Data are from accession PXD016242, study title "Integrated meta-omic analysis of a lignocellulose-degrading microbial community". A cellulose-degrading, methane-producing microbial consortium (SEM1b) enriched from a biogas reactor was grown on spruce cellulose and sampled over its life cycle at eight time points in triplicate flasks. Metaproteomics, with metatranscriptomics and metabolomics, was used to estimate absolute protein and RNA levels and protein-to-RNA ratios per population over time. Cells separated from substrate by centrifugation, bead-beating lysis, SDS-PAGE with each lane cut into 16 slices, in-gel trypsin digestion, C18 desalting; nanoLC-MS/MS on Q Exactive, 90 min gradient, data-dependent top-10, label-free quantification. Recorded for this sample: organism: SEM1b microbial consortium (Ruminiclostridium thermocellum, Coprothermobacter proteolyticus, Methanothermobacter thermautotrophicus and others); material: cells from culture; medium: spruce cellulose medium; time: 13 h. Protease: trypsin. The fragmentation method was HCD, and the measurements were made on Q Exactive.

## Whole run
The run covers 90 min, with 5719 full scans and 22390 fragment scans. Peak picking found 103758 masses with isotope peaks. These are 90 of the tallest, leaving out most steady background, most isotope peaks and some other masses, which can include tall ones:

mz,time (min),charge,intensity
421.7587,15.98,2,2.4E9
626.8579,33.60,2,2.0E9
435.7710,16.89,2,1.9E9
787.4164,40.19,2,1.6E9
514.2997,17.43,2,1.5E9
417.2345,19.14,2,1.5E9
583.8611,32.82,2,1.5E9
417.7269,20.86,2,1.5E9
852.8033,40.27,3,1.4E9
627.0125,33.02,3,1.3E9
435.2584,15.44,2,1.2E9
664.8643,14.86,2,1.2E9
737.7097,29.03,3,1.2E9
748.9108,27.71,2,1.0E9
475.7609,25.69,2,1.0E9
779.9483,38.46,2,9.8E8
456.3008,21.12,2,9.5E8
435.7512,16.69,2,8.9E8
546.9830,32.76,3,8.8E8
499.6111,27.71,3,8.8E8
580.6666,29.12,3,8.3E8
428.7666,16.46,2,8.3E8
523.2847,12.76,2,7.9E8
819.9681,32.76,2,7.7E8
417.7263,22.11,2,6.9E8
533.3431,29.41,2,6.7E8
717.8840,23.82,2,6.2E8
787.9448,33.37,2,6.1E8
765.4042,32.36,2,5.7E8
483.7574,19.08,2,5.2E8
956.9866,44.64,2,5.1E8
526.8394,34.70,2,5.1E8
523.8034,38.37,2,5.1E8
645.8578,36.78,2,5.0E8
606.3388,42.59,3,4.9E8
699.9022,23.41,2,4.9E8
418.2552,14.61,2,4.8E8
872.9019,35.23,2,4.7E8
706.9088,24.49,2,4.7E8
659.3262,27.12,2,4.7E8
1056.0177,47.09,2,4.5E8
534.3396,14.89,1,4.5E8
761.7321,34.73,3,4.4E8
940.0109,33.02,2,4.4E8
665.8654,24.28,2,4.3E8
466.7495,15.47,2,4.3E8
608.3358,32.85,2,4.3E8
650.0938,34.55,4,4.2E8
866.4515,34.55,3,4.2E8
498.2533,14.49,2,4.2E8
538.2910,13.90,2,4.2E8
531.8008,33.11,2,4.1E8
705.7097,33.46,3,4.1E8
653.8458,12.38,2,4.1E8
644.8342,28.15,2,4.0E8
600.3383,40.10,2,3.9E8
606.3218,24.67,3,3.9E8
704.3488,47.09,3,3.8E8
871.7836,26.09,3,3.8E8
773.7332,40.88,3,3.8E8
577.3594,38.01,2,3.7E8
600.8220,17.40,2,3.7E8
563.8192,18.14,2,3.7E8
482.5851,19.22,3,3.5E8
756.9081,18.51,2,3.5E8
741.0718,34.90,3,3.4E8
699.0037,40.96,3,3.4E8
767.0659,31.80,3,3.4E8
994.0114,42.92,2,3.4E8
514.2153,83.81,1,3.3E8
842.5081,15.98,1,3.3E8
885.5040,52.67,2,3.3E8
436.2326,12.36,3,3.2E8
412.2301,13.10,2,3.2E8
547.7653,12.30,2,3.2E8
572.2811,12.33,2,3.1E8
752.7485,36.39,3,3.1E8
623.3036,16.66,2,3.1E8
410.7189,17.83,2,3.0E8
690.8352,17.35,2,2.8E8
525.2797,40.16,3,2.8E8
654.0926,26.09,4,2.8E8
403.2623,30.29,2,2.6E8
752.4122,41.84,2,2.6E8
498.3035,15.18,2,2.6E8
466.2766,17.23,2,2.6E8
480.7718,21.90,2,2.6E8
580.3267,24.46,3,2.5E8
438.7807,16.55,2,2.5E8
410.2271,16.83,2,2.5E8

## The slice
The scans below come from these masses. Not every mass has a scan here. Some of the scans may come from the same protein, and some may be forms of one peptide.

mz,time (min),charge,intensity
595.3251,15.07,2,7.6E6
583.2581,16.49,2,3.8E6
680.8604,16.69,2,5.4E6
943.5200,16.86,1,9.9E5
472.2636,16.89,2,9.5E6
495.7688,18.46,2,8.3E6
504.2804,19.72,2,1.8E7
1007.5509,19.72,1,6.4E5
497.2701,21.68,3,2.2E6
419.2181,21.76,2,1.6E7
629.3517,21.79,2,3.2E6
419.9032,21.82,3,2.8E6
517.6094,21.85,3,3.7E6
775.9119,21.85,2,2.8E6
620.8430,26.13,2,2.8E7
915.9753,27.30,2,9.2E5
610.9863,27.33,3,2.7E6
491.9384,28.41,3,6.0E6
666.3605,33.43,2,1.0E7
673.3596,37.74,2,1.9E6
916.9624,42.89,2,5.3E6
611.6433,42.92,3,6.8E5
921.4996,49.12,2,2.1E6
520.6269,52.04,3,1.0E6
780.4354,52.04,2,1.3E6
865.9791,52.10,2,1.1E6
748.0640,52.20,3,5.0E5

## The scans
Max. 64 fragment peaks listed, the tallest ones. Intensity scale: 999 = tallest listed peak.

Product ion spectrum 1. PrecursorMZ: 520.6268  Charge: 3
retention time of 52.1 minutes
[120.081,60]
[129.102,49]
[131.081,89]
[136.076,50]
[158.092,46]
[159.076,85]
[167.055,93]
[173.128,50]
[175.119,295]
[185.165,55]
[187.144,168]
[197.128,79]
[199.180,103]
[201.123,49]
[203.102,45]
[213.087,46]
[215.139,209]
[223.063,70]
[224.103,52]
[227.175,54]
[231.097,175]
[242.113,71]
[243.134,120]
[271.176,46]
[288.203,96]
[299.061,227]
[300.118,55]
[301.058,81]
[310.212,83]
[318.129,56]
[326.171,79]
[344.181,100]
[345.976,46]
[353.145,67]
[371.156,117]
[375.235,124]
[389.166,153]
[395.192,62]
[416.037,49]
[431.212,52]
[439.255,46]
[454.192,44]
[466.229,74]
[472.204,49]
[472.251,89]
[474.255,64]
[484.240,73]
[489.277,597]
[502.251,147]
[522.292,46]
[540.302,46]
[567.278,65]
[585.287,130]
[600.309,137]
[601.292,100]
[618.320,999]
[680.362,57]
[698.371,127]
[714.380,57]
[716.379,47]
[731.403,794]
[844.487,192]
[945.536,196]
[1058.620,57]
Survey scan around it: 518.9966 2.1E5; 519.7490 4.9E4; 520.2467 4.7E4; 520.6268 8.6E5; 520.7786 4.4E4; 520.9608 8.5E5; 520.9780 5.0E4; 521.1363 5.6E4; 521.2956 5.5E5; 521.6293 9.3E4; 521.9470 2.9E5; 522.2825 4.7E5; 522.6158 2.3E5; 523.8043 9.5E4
First choice: ASTEIITIIENSIR
Probability: 0.99
Other possibilities: -
From: SGNH hydrolase-type esterase domain-containing protein (Cthe_1364, A3DF67, Acetivibrio thermocellus)
Identified fragments: 131.081 a_2, 158.092 y_1-NH3, 159.076 b_2, 173.128 int SI-CO, 175.119 y_1, 187.144 int IT-CO, 197.128 int IT-H2O, 199.180 int II-CO, 201.123 int SI, 203.102 int TE-CO, 213.087 int TE-H2O, 215.139 int IT, 227.175 int II, 231.097 int TE, 242.113 b_3-H2O, 243.134 int EI, 271.176 y_2-NH3, 288.203 y_2, 300.118 int STE-H2O, 318.129 int STE, 326.171 int TEI-H2O, 344.181 int TEI, 371.156 b_4-H2O, 375.235 y_3, 389.166 b_4, 431.212 int STEI, 472.251 y_4-NH3, 474.255 a_5, 484.240 b_5-H2O, 489.277 y_4, 502.251 b_5, 600.309 y_5-H2O, 601.292 y_5-NH3, 618.320 y_5, 698.371 b_7-H2O, 714.380 y_6-NH3, 716.379 b_7, 731.403 y_6, 844.487 y_7, 945.536 y_8, 1058.620 y_9

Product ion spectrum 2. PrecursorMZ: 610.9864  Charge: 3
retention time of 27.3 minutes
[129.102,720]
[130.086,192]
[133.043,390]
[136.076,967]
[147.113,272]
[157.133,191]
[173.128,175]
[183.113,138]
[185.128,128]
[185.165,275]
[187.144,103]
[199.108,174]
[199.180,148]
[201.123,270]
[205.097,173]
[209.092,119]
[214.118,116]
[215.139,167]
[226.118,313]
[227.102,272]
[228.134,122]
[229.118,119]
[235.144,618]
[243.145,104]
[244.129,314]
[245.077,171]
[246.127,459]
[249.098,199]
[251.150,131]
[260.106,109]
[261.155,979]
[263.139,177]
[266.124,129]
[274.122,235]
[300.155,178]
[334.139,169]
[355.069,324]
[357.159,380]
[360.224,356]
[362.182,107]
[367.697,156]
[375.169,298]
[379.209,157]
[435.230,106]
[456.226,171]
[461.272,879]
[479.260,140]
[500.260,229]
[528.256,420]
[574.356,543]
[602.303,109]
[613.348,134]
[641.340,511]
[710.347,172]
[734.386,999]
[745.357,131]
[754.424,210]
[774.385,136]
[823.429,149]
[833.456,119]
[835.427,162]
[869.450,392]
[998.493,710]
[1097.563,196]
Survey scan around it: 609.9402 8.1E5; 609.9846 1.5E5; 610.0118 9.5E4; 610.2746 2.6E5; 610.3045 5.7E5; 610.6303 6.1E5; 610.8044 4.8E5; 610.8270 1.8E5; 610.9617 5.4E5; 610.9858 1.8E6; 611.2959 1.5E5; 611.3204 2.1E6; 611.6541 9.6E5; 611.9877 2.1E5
First choice: YVQHILDEVC[Carbamidomethyl]ITVNK
Probability: 0.99
Other possibilities: -
From: Serine hydroxymethyltransferase (glyA, A3DEB1, Acetivibrio thermocellus)
Identified fragments: 129.102 y_1-H2O, 130.086 y_1-NH3, 133.043 immonium C(cam), 136.076 immonium Y, 147.113 y_1, 173.128 int TV-CO, 183.113 int TV-H2O, 187.144 int IT-CO, 201.123 int TV, 214.118 int VN, 215.139 int IT, 228.134 int VQ, 229.118 int LD, 235.144 a_2, 243.145 y_2-H2O, 244.129 y_2-NH3, 245.077 int DE, 246.127 int C[Carbamidomethyl]I-CO, 251.150 int HI, 260.106 int VC[Carbamidomethyl], 261.155 y_2, 263.139 b_2, 266.124 int QH, 274.122 int C[Carbamidomethyl]I, 357.159 int C[Carbamidomethyl]IT-H2O, 360.224 y_3, 367.697 y_6^2, 375.169 int C[Carbamidomethyl]IT, 379.209 int QHI, 435.230 b_7^2, 461.272 y_4, 479.260 int HILD, 500.260 a_4, 528.256 b_4, 574.356 y_5, 613.348 a_5, 641.340 b_5, 734.386 y_6, 754.424 b_6, 833.456 y_7, 869.450 b_7, 998.493 b_8, 1097.563 b_9

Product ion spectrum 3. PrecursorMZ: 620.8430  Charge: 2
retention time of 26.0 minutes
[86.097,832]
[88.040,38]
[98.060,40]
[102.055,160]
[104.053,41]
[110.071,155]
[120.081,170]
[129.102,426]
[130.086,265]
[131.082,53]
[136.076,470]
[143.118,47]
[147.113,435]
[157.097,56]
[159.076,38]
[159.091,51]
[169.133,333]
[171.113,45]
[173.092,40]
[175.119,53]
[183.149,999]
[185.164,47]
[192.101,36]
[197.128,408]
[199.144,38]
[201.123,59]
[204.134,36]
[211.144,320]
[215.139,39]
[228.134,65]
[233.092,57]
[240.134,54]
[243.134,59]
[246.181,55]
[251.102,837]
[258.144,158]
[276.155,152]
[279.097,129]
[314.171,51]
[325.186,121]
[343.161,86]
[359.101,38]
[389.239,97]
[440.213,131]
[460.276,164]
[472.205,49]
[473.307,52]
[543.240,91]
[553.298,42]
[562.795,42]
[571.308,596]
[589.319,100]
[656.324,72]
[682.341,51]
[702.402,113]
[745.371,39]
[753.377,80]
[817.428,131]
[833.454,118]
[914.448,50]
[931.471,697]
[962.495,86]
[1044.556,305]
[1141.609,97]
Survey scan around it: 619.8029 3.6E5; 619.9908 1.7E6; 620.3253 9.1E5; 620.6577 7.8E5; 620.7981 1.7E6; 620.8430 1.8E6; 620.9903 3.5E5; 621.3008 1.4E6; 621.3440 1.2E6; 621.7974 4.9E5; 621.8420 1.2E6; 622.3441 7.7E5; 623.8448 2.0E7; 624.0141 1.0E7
First choice: VPINDLEALEK
Probability: 0.99
Other possibilities: -
From: Acetylornithine aminotransferase (argD, A3DGK8, Acetivibrio thermocellus)
Identified fragments: 86.097 immonium L/I, 88.040 immonium D, 102.055 immonium E, 129.102 y_1-H2O, 130.086 y_1-NH3, 147.113 y_1, 169.133 a_2, 183.149 int PI-CO, 197.128 b_2, 211.144 int PI, 215.139 int LE-CO, 228.134 int IN, 243.134 int LE, 258.144 y_2-H2O, 276.155 y_2, 314.171 int LEA, 325.186 int PIN, 343.161 int IND, 389.239 y_3, 440.213 int PIND, 460.276 y_4, 472.205 int NDLE, 553.298 int PINDL, 562.795 y_10-NH3^2, 571.308 y_10^2, 589.319 y_5, 682.341 int PINDLE, 702.402 y_6, 817.428 y_7, 914.448 y_8-NH3, 931.471 y_8, 1044.556 y_9, 1141.609 y_10

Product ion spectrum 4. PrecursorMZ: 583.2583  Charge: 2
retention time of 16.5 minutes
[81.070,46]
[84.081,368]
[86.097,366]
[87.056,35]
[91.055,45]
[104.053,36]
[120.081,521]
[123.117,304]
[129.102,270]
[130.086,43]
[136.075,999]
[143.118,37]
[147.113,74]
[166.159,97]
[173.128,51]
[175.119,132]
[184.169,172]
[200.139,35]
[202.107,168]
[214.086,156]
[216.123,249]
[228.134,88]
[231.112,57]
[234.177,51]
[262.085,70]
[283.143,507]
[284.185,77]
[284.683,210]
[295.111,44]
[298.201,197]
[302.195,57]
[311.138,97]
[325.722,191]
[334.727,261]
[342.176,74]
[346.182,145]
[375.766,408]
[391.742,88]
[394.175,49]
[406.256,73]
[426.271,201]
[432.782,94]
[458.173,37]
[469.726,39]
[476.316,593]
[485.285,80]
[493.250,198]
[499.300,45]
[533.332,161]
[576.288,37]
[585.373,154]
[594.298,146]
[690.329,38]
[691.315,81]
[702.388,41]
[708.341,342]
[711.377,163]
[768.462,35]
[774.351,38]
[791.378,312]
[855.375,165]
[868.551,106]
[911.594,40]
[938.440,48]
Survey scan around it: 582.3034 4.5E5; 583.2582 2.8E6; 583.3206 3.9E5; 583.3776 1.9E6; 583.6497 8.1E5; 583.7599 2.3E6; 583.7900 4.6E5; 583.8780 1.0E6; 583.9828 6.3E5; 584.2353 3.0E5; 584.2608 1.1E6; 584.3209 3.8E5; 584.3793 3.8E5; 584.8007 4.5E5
First choice: YFM[Oxidation]NTFGNR
Probability: 0.99
Other possibilities: -
From: Acetylornithine aminotransferase (argD, A3DGK8, Acetivibrio thermocellus)
Identified fragments: 87.056 immonium N, 104.053 immonium M, 120.081 immonium F, 136.075 immonium Y, 175.119 y_1, 283.143 a_2, 311.138 b_2, 346.182 y_3, 394.175 b_3-CH4SO, 458.173 b_3, 493.250 y_4, 576.288 y_5-H2O, 594.298 y_5, 690.329 y_6-H2O, 691.315 y_6-NH3, 708.341 y_6, 791.378 y_7-CH4SO, 855.375 y_7, 938.440 y_8-CH4SO

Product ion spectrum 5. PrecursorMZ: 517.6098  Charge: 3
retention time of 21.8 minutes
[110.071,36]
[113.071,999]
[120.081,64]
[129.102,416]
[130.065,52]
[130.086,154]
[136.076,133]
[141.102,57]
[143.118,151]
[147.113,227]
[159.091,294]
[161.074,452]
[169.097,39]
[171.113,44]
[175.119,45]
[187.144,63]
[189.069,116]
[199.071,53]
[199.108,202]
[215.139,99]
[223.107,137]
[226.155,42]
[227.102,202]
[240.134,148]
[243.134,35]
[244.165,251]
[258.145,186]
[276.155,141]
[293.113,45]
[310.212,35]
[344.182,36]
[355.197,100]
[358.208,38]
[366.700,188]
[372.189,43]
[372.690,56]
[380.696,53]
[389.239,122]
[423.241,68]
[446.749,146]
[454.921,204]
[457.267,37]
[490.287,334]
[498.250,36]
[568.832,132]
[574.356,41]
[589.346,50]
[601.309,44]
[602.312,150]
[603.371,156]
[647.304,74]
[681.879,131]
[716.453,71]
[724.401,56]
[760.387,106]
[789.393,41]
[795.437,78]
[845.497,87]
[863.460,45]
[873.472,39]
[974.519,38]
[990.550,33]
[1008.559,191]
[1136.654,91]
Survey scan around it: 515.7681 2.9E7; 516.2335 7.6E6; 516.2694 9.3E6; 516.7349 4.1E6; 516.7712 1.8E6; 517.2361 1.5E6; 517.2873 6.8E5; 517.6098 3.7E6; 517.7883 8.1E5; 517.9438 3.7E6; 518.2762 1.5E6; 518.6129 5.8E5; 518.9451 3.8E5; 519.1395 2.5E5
First choice: GMPEKYEIITLEK
Probability: 0.99
Other possibilities: -
From: Acetylornithine aminotransferase (argD, A3DGK8, Acetivibrio thermocellus)
Identified fragments: 129.102 y_1-H2O, 130.086 y_1-NH3, 136.076 immonium Y, 147.113 y_1, 161.074 a_2, 189.069 b_2, 258.145 y_2-H2O, 276.155 y_2, 344.182 int TLE, 355.197 int PEK, 389.239 y_3, 454.921 y_11^3, 457.267 int EIIT, 490.287 y_4, 568.832 y_9^2, 603.371 y_5, 647.304 int PEKYE, 681.879 y_11^2, 716.453 y_6, 760.387 int PEKYEI, 845.497 y_7, 990.550 y_8-H2O, 1008.559 y_8, 1136.654 y_9

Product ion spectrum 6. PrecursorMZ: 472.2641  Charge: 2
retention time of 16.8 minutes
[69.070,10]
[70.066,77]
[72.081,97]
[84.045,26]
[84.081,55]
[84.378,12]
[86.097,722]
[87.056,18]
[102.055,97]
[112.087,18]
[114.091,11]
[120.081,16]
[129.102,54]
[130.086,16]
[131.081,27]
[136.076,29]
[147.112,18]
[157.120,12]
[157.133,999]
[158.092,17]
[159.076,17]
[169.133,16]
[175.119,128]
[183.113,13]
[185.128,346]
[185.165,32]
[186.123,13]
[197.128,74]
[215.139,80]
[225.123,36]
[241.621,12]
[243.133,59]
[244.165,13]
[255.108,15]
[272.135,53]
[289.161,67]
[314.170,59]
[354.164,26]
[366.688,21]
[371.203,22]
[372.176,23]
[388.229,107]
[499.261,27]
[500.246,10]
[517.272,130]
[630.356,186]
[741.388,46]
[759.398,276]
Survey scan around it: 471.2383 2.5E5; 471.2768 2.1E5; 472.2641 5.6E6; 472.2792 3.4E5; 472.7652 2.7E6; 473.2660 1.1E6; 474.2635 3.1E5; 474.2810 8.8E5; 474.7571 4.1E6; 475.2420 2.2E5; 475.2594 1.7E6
First choice: AIELEVNR
Probability: 0.99
Other possibilities: -
From: Serine hydroxymethyltransferase (glyA, A3DEB1, Acetivibrio thermocellus)
Identified fragments: 72.081 immonium V, 84.045 immonium E-H2O, 86.097 immonium L/I, 87.056 immonium N, 102.055 immonium E, 112.087 immonium R-NH3, 157.133 a_2, 158.092 y_1-NH3, 175.119 y_1, 185.128 b_2, 215.139 int IE-CO, 225.123 int IE-H2O, 243.133 int IE, 272.135 y_2-NH3, 289.161 y_2, 314.170 b_3, 354.164 int ELE-H2O, 371.203 y_3-NH3, 372.176 int ELE, 388.229 y_3, 499.261 y_4-H2O, 500.246 y_4-NH3, 517.272 y_4, 630.356 y_5, 741.388 y_6-H2O, 759.398 y_6

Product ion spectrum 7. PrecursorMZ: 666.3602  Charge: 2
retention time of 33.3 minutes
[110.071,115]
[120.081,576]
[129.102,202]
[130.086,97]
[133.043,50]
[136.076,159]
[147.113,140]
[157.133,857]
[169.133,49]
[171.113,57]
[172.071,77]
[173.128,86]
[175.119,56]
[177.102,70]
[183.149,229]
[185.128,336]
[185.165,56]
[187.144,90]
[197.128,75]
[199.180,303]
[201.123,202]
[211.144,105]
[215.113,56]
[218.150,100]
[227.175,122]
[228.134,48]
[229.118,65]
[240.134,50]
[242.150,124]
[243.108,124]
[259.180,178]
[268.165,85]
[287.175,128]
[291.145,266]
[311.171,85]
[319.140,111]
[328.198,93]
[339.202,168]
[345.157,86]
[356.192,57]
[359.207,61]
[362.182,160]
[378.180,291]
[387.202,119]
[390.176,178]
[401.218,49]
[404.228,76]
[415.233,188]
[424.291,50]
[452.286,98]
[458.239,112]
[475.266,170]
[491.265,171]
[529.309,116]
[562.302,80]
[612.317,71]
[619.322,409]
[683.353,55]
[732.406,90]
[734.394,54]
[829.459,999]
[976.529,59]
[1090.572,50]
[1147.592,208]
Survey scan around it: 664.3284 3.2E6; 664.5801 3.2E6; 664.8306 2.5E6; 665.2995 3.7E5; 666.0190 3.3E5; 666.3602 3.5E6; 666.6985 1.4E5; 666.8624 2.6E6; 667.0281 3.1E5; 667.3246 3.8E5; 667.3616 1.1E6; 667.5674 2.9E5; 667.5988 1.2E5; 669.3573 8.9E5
First choice: ALGGGFPIGALC[Carbamidomethyl]AK
Probability: 0.99
Other possibilities: -
From: Acetylornithine aminotransferase (argD, A3DGK8, Acetivibrio thermocellus)
Identified fragments: 120.081 immonium F, 129.102 y_1-H2O, 130.086 y_1-NH3, 133.043 immonium C(cam), 147.113 y_1, 157.133 a_2, 171.113 int LG, 172.071 int GGG, 183.149 int PI-CO, 185.128 b_2, 201.123 y_2-NH3, 211.144 int PI, 218.150 y_2, 228.134 int LGG, 242.150 b_3, 268.165 int PIG, 319.140 int GGGF, 328.198 a_5, 339.202 int PIGA, 345.157 int ALC[Carbamidomethyl], 356.192 b_5, 378.180 y_3, 415.233 y_8^2, 452.286 int PIGAL, 491.265 y_4, 562.302 y_5, 612.317 int PIGALC[Carbamidomethyl], 619.322 y_6, 732.406 y_7, 829.459 y_8, 976.529 y_9, 1090.572 y_11, 1147.592 y_12

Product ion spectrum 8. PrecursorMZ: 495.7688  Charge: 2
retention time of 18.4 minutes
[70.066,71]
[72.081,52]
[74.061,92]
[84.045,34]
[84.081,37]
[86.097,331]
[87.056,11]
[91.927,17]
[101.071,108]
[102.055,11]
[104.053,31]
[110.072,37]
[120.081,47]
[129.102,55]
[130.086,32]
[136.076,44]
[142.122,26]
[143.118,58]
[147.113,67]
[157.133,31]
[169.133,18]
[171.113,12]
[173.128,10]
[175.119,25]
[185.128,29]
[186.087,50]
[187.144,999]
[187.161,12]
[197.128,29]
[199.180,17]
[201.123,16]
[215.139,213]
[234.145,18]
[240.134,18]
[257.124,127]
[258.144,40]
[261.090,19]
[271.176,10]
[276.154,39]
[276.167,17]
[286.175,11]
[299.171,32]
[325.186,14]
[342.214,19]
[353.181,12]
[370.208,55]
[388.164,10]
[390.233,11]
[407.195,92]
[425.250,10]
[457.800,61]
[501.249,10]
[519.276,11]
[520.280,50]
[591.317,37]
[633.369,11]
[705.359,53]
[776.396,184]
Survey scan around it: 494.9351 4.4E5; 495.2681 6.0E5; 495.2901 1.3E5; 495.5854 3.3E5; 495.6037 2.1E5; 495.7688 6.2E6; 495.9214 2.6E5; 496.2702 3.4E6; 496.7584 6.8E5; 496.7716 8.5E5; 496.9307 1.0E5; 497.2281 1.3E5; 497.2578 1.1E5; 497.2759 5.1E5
First choice: TLANALMEK
Probability: 0.99
Other possibilities: -
From: Serine hydroxymethyltransferase (glyA, A3DEB1, Acetivibrio thermocellus)
Identified fragments: 74.061 a_1, 84.045 immonium E-H2O, 84.081 immonium K-NH3, 86.097 immonium L/I, 87.056 immonium N, 102.055 immonium E, 104.053 immonium M, 129.102 y_1-H2O, 130.086 y_1-NH3, 147.113 y_1, 157.133 int LA-CO, 185.128 int LA, 186.087 int AN, 187.144 a_2, 197.128 b_2-H2O, 215.139 b_2, 257.124 int ANA, 258.144 y_2-H2O, 261.090 int ME, 276.154 y_2, 286.175 b_3, 299.171 int LAN, 353.181 y_6^2, 370.208 int LANA, 407.195 y_3, 520.280 y_4, 591.317 y_5, 705.359 y_6, 776.396 y_7

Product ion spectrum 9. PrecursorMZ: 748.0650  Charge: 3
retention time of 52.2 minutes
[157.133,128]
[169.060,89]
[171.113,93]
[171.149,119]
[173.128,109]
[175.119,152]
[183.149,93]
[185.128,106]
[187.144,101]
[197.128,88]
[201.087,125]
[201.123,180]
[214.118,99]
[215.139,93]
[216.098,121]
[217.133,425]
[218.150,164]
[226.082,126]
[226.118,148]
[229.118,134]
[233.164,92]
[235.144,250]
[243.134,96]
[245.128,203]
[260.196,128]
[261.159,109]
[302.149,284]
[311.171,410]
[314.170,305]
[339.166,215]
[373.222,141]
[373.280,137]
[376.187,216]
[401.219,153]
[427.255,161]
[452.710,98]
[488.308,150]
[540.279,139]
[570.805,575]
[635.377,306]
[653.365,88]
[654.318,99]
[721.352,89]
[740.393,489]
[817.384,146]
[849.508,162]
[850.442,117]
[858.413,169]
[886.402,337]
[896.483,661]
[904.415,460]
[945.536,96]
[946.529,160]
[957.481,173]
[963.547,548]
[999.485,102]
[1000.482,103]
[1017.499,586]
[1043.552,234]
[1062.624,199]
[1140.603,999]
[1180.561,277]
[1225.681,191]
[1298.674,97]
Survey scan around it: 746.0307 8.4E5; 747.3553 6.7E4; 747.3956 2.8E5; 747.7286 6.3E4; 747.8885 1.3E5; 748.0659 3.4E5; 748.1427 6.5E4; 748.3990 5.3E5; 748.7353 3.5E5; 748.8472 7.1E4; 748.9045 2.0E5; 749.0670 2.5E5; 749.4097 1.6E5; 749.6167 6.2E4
First choice: KPNEQGYSIYVNTIFDLIK
Probability: 0.99
Other possibilities: -
From: SGNH hydrolase-type esterase domain-containing protein (Cthe_1364, A3DF67, Acetivibrio thermocellus)
Identified fragments: 187.144 y_3^2, 226.118 b_4-H2O^2, 260.196 y_2, 373.280 y_3, 376.187 int IFD, 452.710 b_8^2, 488.308 y_4, 635.377 y_5, 654.318 b_6, 817.384 b_7, 849.508 y_7, 886.402 b_8-H2O, 904.415 b_8, 945.536 y_8-H2O, 946.529 y_8-NH3, 963.547 y_8, 999.485 b_9-H2O, 1000.482 b_9-H2O 13C, 1017.499 b_9, 1062.624 y_9, 1180.561 b_10, 1225.681 y_10

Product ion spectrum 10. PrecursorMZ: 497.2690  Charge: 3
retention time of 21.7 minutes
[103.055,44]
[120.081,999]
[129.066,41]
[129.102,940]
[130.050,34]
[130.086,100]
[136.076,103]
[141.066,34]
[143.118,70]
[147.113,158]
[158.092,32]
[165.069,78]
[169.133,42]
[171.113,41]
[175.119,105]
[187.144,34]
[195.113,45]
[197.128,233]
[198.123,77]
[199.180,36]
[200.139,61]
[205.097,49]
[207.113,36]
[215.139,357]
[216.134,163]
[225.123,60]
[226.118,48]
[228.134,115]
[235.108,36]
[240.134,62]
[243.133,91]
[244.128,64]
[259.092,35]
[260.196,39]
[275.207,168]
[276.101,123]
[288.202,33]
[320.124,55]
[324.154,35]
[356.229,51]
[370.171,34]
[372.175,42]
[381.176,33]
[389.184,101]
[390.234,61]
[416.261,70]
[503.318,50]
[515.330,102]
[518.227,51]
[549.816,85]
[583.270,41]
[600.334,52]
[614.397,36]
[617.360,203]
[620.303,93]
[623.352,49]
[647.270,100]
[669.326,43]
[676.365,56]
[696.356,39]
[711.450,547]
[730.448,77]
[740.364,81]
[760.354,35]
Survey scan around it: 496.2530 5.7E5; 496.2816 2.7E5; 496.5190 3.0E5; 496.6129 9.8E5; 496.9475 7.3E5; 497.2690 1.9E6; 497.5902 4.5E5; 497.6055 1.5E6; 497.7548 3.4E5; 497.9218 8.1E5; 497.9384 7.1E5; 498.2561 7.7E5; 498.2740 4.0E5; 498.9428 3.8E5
First choice: M[Oxidation]QLEEIINLDKK
Probability: 0.99
Other possibilities: -
From: Acetylornithine aminotransferase (argD, A3DGK8, Acetivibrio thermocellus)
Identified fragments: 129.102 y_1-H2O, 130.086 y_1-NH3, 147.113 y_1, 275.207 y_2, 276.101 b_2, 389.184 b_3, 390.234 y_3, 503.318 y_4, 518.227 b_4, 583.270 b_5-CH4SO, 600.334 y_5-NH3, 617.360 y_5, 647.270 b_5, 696.356 b_6-CH4SO, 730.448 y_6, 760.354 b_6

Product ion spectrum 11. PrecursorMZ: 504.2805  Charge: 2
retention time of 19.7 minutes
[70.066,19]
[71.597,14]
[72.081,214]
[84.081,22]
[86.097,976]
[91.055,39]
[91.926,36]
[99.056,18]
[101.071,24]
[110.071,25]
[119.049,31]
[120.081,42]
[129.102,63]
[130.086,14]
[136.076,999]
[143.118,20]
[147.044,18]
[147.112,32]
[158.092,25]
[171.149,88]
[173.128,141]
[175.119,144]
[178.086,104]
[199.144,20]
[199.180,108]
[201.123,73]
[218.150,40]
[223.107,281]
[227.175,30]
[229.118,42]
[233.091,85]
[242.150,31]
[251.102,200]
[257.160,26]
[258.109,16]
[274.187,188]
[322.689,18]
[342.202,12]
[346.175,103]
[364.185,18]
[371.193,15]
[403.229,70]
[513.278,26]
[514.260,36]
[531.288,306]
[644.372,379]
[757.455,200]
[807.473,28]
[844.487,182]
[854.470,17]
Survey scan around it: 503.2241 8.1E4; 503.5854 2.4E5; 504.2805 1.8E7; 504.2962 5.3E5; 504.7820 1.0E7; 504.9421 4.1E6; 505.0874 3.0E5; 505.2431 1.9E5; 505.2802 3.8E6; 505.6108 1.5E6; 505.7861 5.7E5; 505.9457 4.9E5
First choice: YSIIQEVR
Probability: 0.99
Other possibilities: -
From: Acetylornithine aminotransferase (argD, A3DGK8, Acetivibrio thermocellus)
Identified fragments: 72.081 immonium V, 86.097 immonium L/I, 101.071 immonium Q, 136.076 immonium Y, 158.092 y_1-NH3, 173.128 int SI-CO, 175.119 y_1, 199.180 int II-CO, 201.123 int SI, 223.107 a_2, 227.175 int II, 229.118 int EV, 233.091 b_2-H2O, 242.150 int IQ, 251.102 b_2, 257.160 y_2-NH3, 258.109 int QE, 274.187 y_2, 322.689 y_5^2, 346.175 b_3-H2O, 364.185 b_3, 371.193 int IQE, 403.229 y_3, 513.278 y_4-H2O, 514.260 y_4-NH3, 531.288 y_4, 644.372 y_5, 757.455 y_6, 844.487 y_7

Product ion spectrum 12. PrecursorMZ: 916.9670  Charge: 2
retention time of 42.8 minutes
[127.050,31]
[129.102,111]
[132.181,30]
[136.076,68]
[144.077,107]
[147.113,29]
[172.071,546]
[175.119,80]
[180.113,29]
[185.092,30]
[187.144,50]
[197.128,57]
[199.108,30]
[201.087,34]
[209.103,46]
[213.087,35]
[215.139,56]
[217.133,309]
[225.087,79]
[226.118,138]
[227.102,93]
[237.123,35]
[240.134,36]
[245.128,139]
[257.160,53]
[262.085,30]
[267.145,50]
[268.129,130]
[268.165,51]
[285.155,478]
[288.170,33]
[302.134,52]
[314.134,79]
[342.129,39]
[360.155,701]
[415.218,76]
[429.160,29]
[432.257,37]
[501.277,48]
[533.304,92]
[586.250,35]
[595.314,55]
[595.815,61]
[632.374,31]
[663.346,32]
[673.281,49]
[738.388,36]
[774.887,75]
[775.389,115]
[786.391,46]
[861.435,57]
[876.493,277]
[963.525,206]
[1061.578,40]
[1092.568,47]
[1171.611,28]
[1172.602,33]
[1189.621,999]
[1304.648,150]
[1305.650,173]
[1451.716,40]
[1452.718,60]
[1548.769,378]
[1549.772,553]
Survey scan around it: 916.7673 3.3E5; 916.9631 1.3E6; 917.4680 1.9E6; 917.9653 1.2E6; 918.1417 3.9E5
First choice: NGIPFDPESPFVTSGIR
Probability: 0.99
Other possibilities: -
From: Serine hydroxymethyltransferase (glyA, A3DEB1, Acetivibrio thermocellus)
Identified fragments: 144.077 a_2, 172.071 b_2, 175.119 y_1, 185.092 int SP, 199.108 int PE-CO, 213.087 int DP, 217.133 int PF-CO, 227.102 int PE, 245.128 int PF, 257.160 a_3, 267.145 b_3-H2O, 268.129 b_3-NH3, 268.165 int GIP, 285.155 b_3, 314.134 int PES, 342.129 int DPE, 360.155 int PFD, 429.160 int DPES, 432.257 y_4, 533.304 y_5, 586.250 int PFDPE, 595.314 y_11^2, 595.815 y_11^2 13C, 632.374 y_6, 673.281 int PFDPES, 774.887 y_14^2, 775.389 y_14^2 13C, 876.493 y_8, 963.525 y_9, 1092.568 y_10, 1171.611 y_11-H2O, 1172.602 y_11-NH3, 1189.621 y_11, 1304.648 y_12, 1305.650 y_12 13C, 1451.716 y_13, 1452.718 y_13 13C, 1548.769 y_14, 1549.772 y_14 13C

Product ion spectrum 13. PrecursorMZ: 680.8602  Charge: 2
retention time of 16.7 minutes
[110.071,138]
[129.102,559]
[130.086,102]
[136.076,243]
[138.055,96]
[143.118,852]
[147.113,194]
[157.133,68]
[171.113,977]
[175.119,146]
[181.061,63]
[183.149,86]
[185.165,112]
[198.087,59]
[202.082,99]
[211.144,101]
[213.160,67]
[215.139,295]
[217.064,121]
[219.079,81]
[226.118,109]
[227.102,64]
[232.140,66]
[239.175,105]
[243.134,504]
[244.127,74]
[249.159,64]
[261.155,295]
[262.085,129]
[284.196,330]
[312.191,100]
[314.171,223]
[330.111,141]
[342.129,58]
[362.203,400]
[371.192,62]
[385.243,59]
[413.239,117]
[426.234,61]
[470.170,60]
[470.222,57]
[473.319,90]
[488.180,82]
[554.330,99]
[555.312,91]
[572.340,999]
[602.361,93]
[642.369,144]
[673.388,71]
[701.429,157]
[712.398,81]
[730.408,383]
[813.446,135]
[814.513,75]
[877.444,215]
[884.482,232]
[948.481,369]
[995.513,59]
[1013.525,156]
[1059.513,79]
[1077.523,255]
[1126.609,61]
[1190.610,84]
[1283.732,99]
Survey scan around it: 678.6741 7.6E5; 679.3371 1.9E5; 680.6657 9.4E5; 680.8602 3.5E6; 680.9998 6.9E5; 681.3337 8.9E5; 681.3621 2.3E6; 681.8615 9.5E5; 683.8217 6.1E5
First choice: AVIEAM[Oxidation]GTPLTNK
Probability: 0.99
Other possibilities: -
From: Serine hydroxymethyltransferase (glyA, A3DEB1, Acetivibrio thermocellus)
Identified fragments: 129.102 y_1-H2O, 130.086 y_1-NH3, 143.118 a_2, 147.113 y_1, 171.113 b_2, 183.149 int PL-CO, 185.165 int VI-CO, 211.144 int PL, 213.160 int VI, 215.139 int LT, 219.079 int AM[Oxidation], 243.134 int IE, 244.127 y_2-NH3, 261.155 y_2, 284.196 b_3, 312.191 int TPL, 314.171 int IEA, 362.203 y_3, 385.243 a_4, 413.239 b_4, 426.234 int PLTN, 554.330 y_5-H2O, 555.312 y_5-NH3, 572.340 y_5, 673.388 y_6, 712.398 y_7-H2O, 730.408 y_7, 813.446 y_8-CH4SO, 877.444 y_8, 884.482 y_9-CH4SO, 948.481 y_9, 1013.525 y_10-CH4SO, 1059.513 y_10-H2O, 1077.523 y_10, 1126.609 y_11-CH4SO, 1190.610 y_11

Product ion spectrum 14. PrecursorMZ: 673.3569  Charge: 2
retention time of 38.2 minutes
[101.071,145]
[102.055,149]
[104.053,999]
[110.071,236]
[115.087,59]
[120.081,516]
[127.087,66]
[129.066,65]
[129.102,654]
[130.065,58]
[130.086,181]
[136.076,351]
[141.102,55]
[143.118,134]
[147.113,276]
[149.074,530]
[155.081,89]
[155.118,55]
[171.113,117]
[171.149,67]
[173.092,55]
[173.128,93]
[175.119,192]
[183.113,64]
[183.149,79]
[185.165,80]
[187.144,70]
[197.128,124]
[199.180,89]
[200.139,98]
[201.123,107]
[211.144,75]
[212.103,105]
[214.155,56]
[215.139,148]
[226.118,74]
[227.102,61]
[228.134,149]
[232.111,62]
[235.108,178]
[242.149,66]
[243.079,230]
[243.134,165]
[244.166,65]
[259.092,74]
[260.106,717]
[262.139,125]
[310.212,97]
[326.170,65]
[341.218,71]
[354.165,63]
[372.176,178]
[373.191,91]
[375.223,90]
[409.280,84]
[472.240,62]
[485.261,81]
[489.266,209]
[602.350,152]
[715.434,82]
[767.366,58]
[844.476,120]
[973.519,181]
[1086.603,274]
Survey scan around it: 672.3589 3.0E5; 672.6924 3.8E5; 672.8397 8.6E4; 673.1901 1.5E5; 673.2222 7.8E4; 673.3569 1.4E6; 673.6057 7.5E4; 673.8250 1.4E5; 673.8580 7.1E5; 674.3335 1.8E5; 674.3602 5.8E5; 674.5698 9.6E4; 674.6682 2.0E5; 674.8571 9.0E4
First choice: MQLEEIINLDK
Probability: 0.99
Other possibilities: -
From: Acetylornithine aminotransferase (argD, A3DGK8, Acetivibrio thermocellus)
Identified fragments: 101.071 immonium Q, 102.055 immonium E, 104.053 immonium M, 129.102 y_1-H2O, 130.086 y_1-NH3, 147.113 y_1, 232.111 a_2, 243.079 b_2-NH3, 260.106 b_2, 262.139 y_2, 341.218 int IIN, 354.165 int LEE-H2O, 372.176 int LEE, 373.191 b_3, 375.223 y_3, 472.240 y_4-NH3, 485.261 int LEEI, 489.266 y_4, 602.350 y_5, 715.434 y_6, 844.476 y_7, 973.519 y_8, 1086.603 y_9

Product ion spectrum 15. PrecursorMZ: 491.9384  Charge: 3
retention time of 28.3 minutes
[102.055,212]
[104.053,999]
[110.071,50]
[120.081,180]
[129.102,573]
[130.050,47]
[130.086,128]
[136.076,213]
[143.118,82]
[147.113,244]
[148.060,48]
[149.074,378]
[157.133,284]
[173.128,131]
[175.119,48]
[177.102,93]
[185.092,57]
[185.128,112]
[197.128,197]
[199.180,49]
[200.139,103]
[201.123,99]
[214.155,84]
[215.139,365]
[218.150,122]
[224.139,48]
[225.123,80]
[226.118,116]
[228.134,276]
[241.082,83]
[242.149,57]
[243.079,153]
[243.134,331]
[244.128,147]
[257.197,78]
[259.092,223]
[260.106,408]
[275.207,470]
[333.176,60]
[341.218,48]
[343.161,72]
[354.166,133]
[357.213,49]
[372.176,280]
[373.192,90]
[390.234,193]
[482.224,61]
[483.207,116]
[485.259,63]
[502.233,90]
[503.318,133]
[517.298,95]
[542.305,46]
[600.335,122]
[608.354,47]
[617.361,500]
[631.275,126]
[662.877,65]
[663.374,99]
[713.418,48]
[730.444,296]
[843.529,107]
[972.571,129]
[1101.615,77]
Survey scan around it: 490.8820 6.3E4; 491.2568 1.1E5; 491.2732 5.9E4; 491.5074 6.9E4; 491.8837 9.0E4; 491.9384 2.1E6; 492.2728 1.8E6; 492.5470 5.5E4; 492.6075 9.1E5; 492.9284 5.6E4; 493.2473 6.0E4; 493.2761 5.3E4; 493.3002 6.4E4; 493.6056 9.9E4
Against scan 10, the neutral mass is about 15.99 Da lighter. The peaks in common include that scan's y_1, y_2, y_3, y_4, y_5 and y_6. Moved by the same mass: scan 10's b_2 to 260.106, b_3 to 373.192, b_4 to 502.233, b_5 to 631.275.
First choice: MQLEEIINLDKK
Probability: 0.99
Other possibilities: -
From: Acetylornithine aminotransferase (argD, A3DGK8, Acetivibrio thermocellus)
Identified fragments: 102.055 immonium E, 104.053 immonium M, 129.102 y_1-H2O, 130.086 y_1-NH3, 147.113 y_1, 200.139 int IN-CO, 214.155 int QL-CO, 215.139 int LE-CO, 225.123 int LE-H2O, 228.134 int IN, 241.082 int EE-H2O, 242.149 int QL, 243.079 b_2-NH3, 243.134 int LE, 244.128 int DK, 257.197 y_2-H2O, 259.092 int EE, 260.106 b_2, 275.207 y_2, 341.218 int IIN, 343.161 int NLD, 354.166 int LEE-H2O, 357.213 y_6-NH3^2, 372.176 int LEE, 373.192 b_3, 390.234 y_3, 485.259 int LEEI, 502.233 b_4, 503.318 y_4, 542.305 y_9-H2O^2, 600.335 y_5-NH3, 617.361 y_5, 631.275 b_5, 662.877 y_11-H2O^2, 663.374 y_11-NH3^2, 713.418 y_6-NH3, 730.444 y_6, 843.529 y_7, 972.571 y_8, 1101.615 y_9

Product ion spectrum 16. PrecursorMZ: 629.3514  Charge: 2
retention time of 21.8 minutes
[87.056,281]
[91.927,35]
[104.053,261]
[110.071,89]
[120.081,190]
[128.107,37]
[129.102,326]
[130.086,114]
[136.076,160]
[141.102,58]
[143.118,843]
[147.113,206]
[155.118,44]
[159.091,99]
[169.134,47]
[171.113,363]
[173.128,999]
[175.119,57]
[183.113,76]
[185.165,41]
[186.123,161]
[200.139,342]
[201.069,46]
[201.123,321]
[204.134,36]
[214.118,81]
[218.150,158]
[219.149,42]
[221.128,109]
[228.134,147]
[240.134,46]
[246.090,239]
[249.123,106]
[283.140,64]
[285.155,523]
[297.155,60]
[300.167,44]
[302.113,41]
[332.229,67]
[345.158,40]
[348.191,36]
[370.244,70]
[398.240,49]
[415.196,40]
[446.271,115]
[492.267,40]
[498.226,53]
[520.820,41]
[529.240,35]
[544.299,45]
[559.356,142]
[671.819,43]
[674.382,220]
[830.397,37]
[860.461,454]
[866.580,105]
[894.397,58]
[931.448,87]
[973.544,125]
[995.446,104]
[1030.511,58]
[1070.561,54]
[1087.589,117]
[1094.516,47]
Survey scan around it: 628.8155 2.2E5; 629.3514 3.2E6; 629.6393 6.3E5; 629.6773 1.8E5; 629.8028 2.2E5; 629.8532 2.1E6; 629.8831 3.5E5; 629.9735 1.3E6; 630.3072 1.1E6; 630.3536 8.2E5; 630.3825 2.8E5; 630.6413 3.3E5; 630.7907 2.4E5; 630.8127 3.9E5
First choice: GINLWDINGKK
Probability: 0.99
Other possibilities: -
From: Acetylornithine aminotransferase (argD, A3DGK8, Acetivibrio thermocellus)
Identified fragments: 87.056 immonium N, 129.102 y_1-H2O, 130.086 y_1-NH3, 143.118 a_2, 147.113 y_1, 159.091 immonium W, 171.113 b_2, 285.155 b_3, 300.167 int NGK, 332.229 y_3, 370.244 a_4, 398.240 b_4, 415.196 int LWD, 446.271 y_4, 529.240 int NLWD, 544.299 y_9^2, 559.356 y_5, 674.382 y_6, 860.461 y_7, 973.544 y_8, 1070.561 y_9-NH3, 1087.589 y_9

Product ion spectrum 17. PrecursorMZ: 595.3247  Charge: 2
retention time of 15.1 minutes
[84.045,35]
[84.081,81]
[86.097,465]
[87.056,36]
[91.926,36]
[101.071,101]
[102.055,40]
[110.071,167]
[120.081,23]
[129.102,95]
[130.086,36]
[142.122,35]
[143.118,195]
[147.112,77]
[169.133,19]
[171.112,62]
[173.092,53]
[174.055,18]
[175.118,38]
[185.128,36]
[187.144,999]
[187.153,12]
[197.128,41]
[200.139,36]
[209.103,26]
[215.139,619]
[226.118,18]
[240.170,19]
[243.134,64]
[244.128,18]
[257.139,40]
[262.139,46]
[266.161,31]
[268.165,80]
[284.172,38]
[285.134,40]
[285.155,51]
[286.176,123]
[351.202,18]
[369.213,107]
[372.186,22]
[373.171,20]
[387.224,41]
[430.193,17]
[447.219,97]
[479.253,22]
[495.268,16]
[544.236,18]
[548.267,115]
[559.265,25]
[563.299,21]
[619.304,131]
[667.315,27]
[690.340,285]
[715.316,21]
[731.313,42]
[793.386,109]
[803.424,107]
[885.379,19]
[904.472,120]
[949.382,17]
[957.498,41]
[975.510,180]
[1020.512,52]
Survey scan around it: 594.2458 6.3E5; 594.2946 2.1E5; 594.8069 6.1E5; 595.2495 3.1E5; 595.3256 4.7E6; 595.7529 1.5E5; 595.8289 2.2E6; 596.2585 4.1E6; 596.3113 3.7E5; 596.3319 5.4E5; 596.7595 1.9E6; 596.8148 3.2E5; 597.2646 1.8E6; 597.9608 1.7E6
First choice: TLATIAATGQDK
Probability: 0.99
Other possibilities: -
From: Acetylornithine aminotransferase (argD, A3DGK8, Acetivibrio thermocellus)
Identified fragments: 84.045 immonium Q-NH3, 84.081 immonium K-NH3, 86.097 immonium L/I, 101.071 immonium Q, 129.102 y_1-H2O, 130.086 y_1-NH3, 147.112 y_1, 173.092 int AT, 185.128 int LA, 187.144 a_2, 197.128 b_2-H2O, 215.139 b_2, 244.128 y_2-H2O, 262.139 y_2, 268.165 b_3-H2O, 286.176 b_3, 369.213 b_4-H2O, 372.186 y_3-H2O, 373.171 y_3-NH3, 387.224 b_4, 430.193 y_4-NH3, 447.219 y_4, 479.253 y_10-H2O^2, 548.267 y_5, 619.304 y_6, 690.340 y_7, 803.424 y_8, 904.472 y_9, 957.498 y_10-H2O, 975.510 y_10

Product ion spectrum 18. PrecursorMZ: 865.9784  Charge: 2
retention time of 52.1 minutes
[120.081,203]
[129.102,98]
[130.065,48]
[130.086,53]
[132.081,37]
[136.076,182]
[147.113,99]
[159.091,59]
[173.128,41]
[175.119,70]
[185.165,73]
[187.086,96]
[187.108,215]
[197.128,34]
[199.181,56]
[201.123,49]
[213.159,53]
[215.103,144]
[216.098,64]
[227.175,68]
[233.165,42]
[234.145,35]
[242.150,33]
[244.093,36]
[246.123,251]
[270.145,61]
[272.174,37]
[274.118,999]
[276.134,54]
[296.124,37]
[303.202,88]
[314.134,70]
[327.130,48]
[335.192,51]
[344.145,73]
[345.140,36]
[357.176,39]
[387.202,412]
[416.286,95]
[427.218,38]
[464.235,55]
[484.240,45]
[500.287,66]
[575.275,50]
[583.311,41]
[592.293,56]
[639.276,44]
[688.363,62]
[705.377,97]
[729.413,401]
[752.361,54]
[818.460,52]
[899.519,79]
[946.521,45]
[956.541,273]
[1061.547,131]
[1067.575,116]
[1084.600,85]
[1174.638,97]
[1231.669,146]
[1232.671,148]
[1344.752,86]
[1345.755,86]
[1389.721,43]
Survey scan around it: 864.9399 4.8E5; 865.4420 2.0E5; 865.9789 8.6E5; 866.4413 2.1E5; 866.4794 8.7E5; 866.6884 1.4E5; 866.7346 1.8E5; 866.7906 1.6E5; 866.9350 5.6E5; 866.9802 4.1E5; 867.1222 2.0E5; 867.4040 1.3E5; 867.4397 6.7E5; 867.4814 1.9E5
First choice: SWILFQGGLPSELGVK
Probability: 0.99
Other possibilities: -
From: Uncharacterized protein (COPRO5265_0241, B5Y762, Coprothermobacter proteolyticus)
Identified fragments: 120.081 immonium F, 129.102 y_1-H2O, 130.086 y_1-NH3, 147.113 y_1, 159.091 immonium W, 199.181 int IL-CO, 227.175 int IL, 246.123 a_2, 274.118 b_2, 276.134 int FQ, 296.124 int PSE-H2O, 303.202 y_3, 314.134 int PSE, 387.202 b_3, 416.286 y_4, 427.218 int LPSE, 484.240 int PSELG, 500.287 b_4, 583.311 int PSELGV, 729.413 y_7, 899.519 y_9, 956.541 y_10, 1067.575 y_11-NH3, 1084.600 y_11, 1231.669 y_12, 1232.671 y_12 13C, 1344.752 y_13, 1345.755 y_13 13C

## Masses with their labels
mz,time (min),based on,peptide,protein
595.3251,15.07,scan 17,TLATIAATGQDK,argD
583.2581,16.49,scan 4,YFM[Oxidation]NTFGNR,argD
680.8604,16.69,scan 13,AVIEAM[Oxidation]GTPLTNK,glyA
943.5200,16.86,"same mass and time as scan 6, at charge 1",AIELEVNR,glyA
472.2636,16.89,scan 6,AIELEVNR,glyA
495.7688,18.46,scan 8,TLANALMEK,glyA
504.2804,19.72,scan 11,YSIIQEVR,argD
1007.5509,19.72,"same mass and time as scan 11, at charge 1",YSIIQEVR,argD
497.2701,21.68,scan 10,M[Oxidation]QLEEIINLDKK,argD
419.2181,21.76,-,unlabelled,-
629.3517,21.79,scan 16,GINLWDINGKK,argD
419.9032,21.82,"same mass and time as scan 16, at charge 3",GINLWDINGKK,argD
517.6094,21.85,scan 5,GMPEKYEIITLEK,argD
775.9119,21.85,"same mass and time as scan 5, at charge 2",GMPEKYEIITLEK,argD
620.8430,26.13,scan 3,VPINDLEALEK,argD
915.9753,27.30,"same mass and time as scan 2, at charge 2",YVQHILDEVC[Carbamidomethyl]ITVNK,glyA
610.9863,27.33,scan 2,YVQHILDEVC[Carbamidomethyl]ITVNK,glyA
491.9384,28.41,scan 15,MQLEEIINLDKK,argD
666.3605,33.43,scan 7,ALGGGFPIGALC[Carbamidomethyl]AK,argD
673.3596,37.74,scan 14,MQLEEIINLDK,argD
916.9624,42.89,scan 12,NGIPFDPESPFVTSGIR,glyA
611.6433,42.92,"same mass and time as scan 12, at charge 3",NGIPFDPESPFVTSGIR,glyA
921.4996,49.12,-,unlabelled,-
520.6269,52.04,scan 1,ASTEIITIIENSIR,SGNH hydrolase-type esterase domain-containing protein (A3DF67)
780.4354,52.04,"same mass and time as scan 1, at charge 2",ASTEIITIIENSIR,SGNH hydrolase-type esterase domain-containing protein (A3DF67)
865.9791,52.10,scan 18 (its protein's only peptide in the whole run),SWILFQGGLPSELGVK,Uncharacterized protein (B5Y762) (rests on one peptide)
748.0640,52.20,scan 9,KPNEQGYSIYVNTIFDLIK,SGNH hydrolase-type esterase domain-containing protein (A3DF67)

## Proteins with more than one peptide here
- Scans 1 and 9: 2 peptides of SGNH hydrolase-type esterase domain-containing protein (Cthe_1364, A3DF67, Acetivibrio thermocellus). These scans cover residues 173-186 and 228-246 of its 392 residues.
- Scans 2, 6, 8, 12 and 13: 5 peptides of Serine hydroxymethyltransferase (glyA, A3DEB1, Acetivibrio thermocellus). These scans cover residues 17-24, 41-53, 294-302 and 329-360 of its 412 residues.
- Scans 3, 4, 5, 7, 10, 11, 14, 15, 16 and 17: 9 peptides of Acetylornithine aminotransferase (argD, A3DGK8, Acetivibrio thermocellus). These scans cover residues 1-21, 31-41, 125-137, 143-154, 169-179, 254-267 and 327-334 of its 400 residues.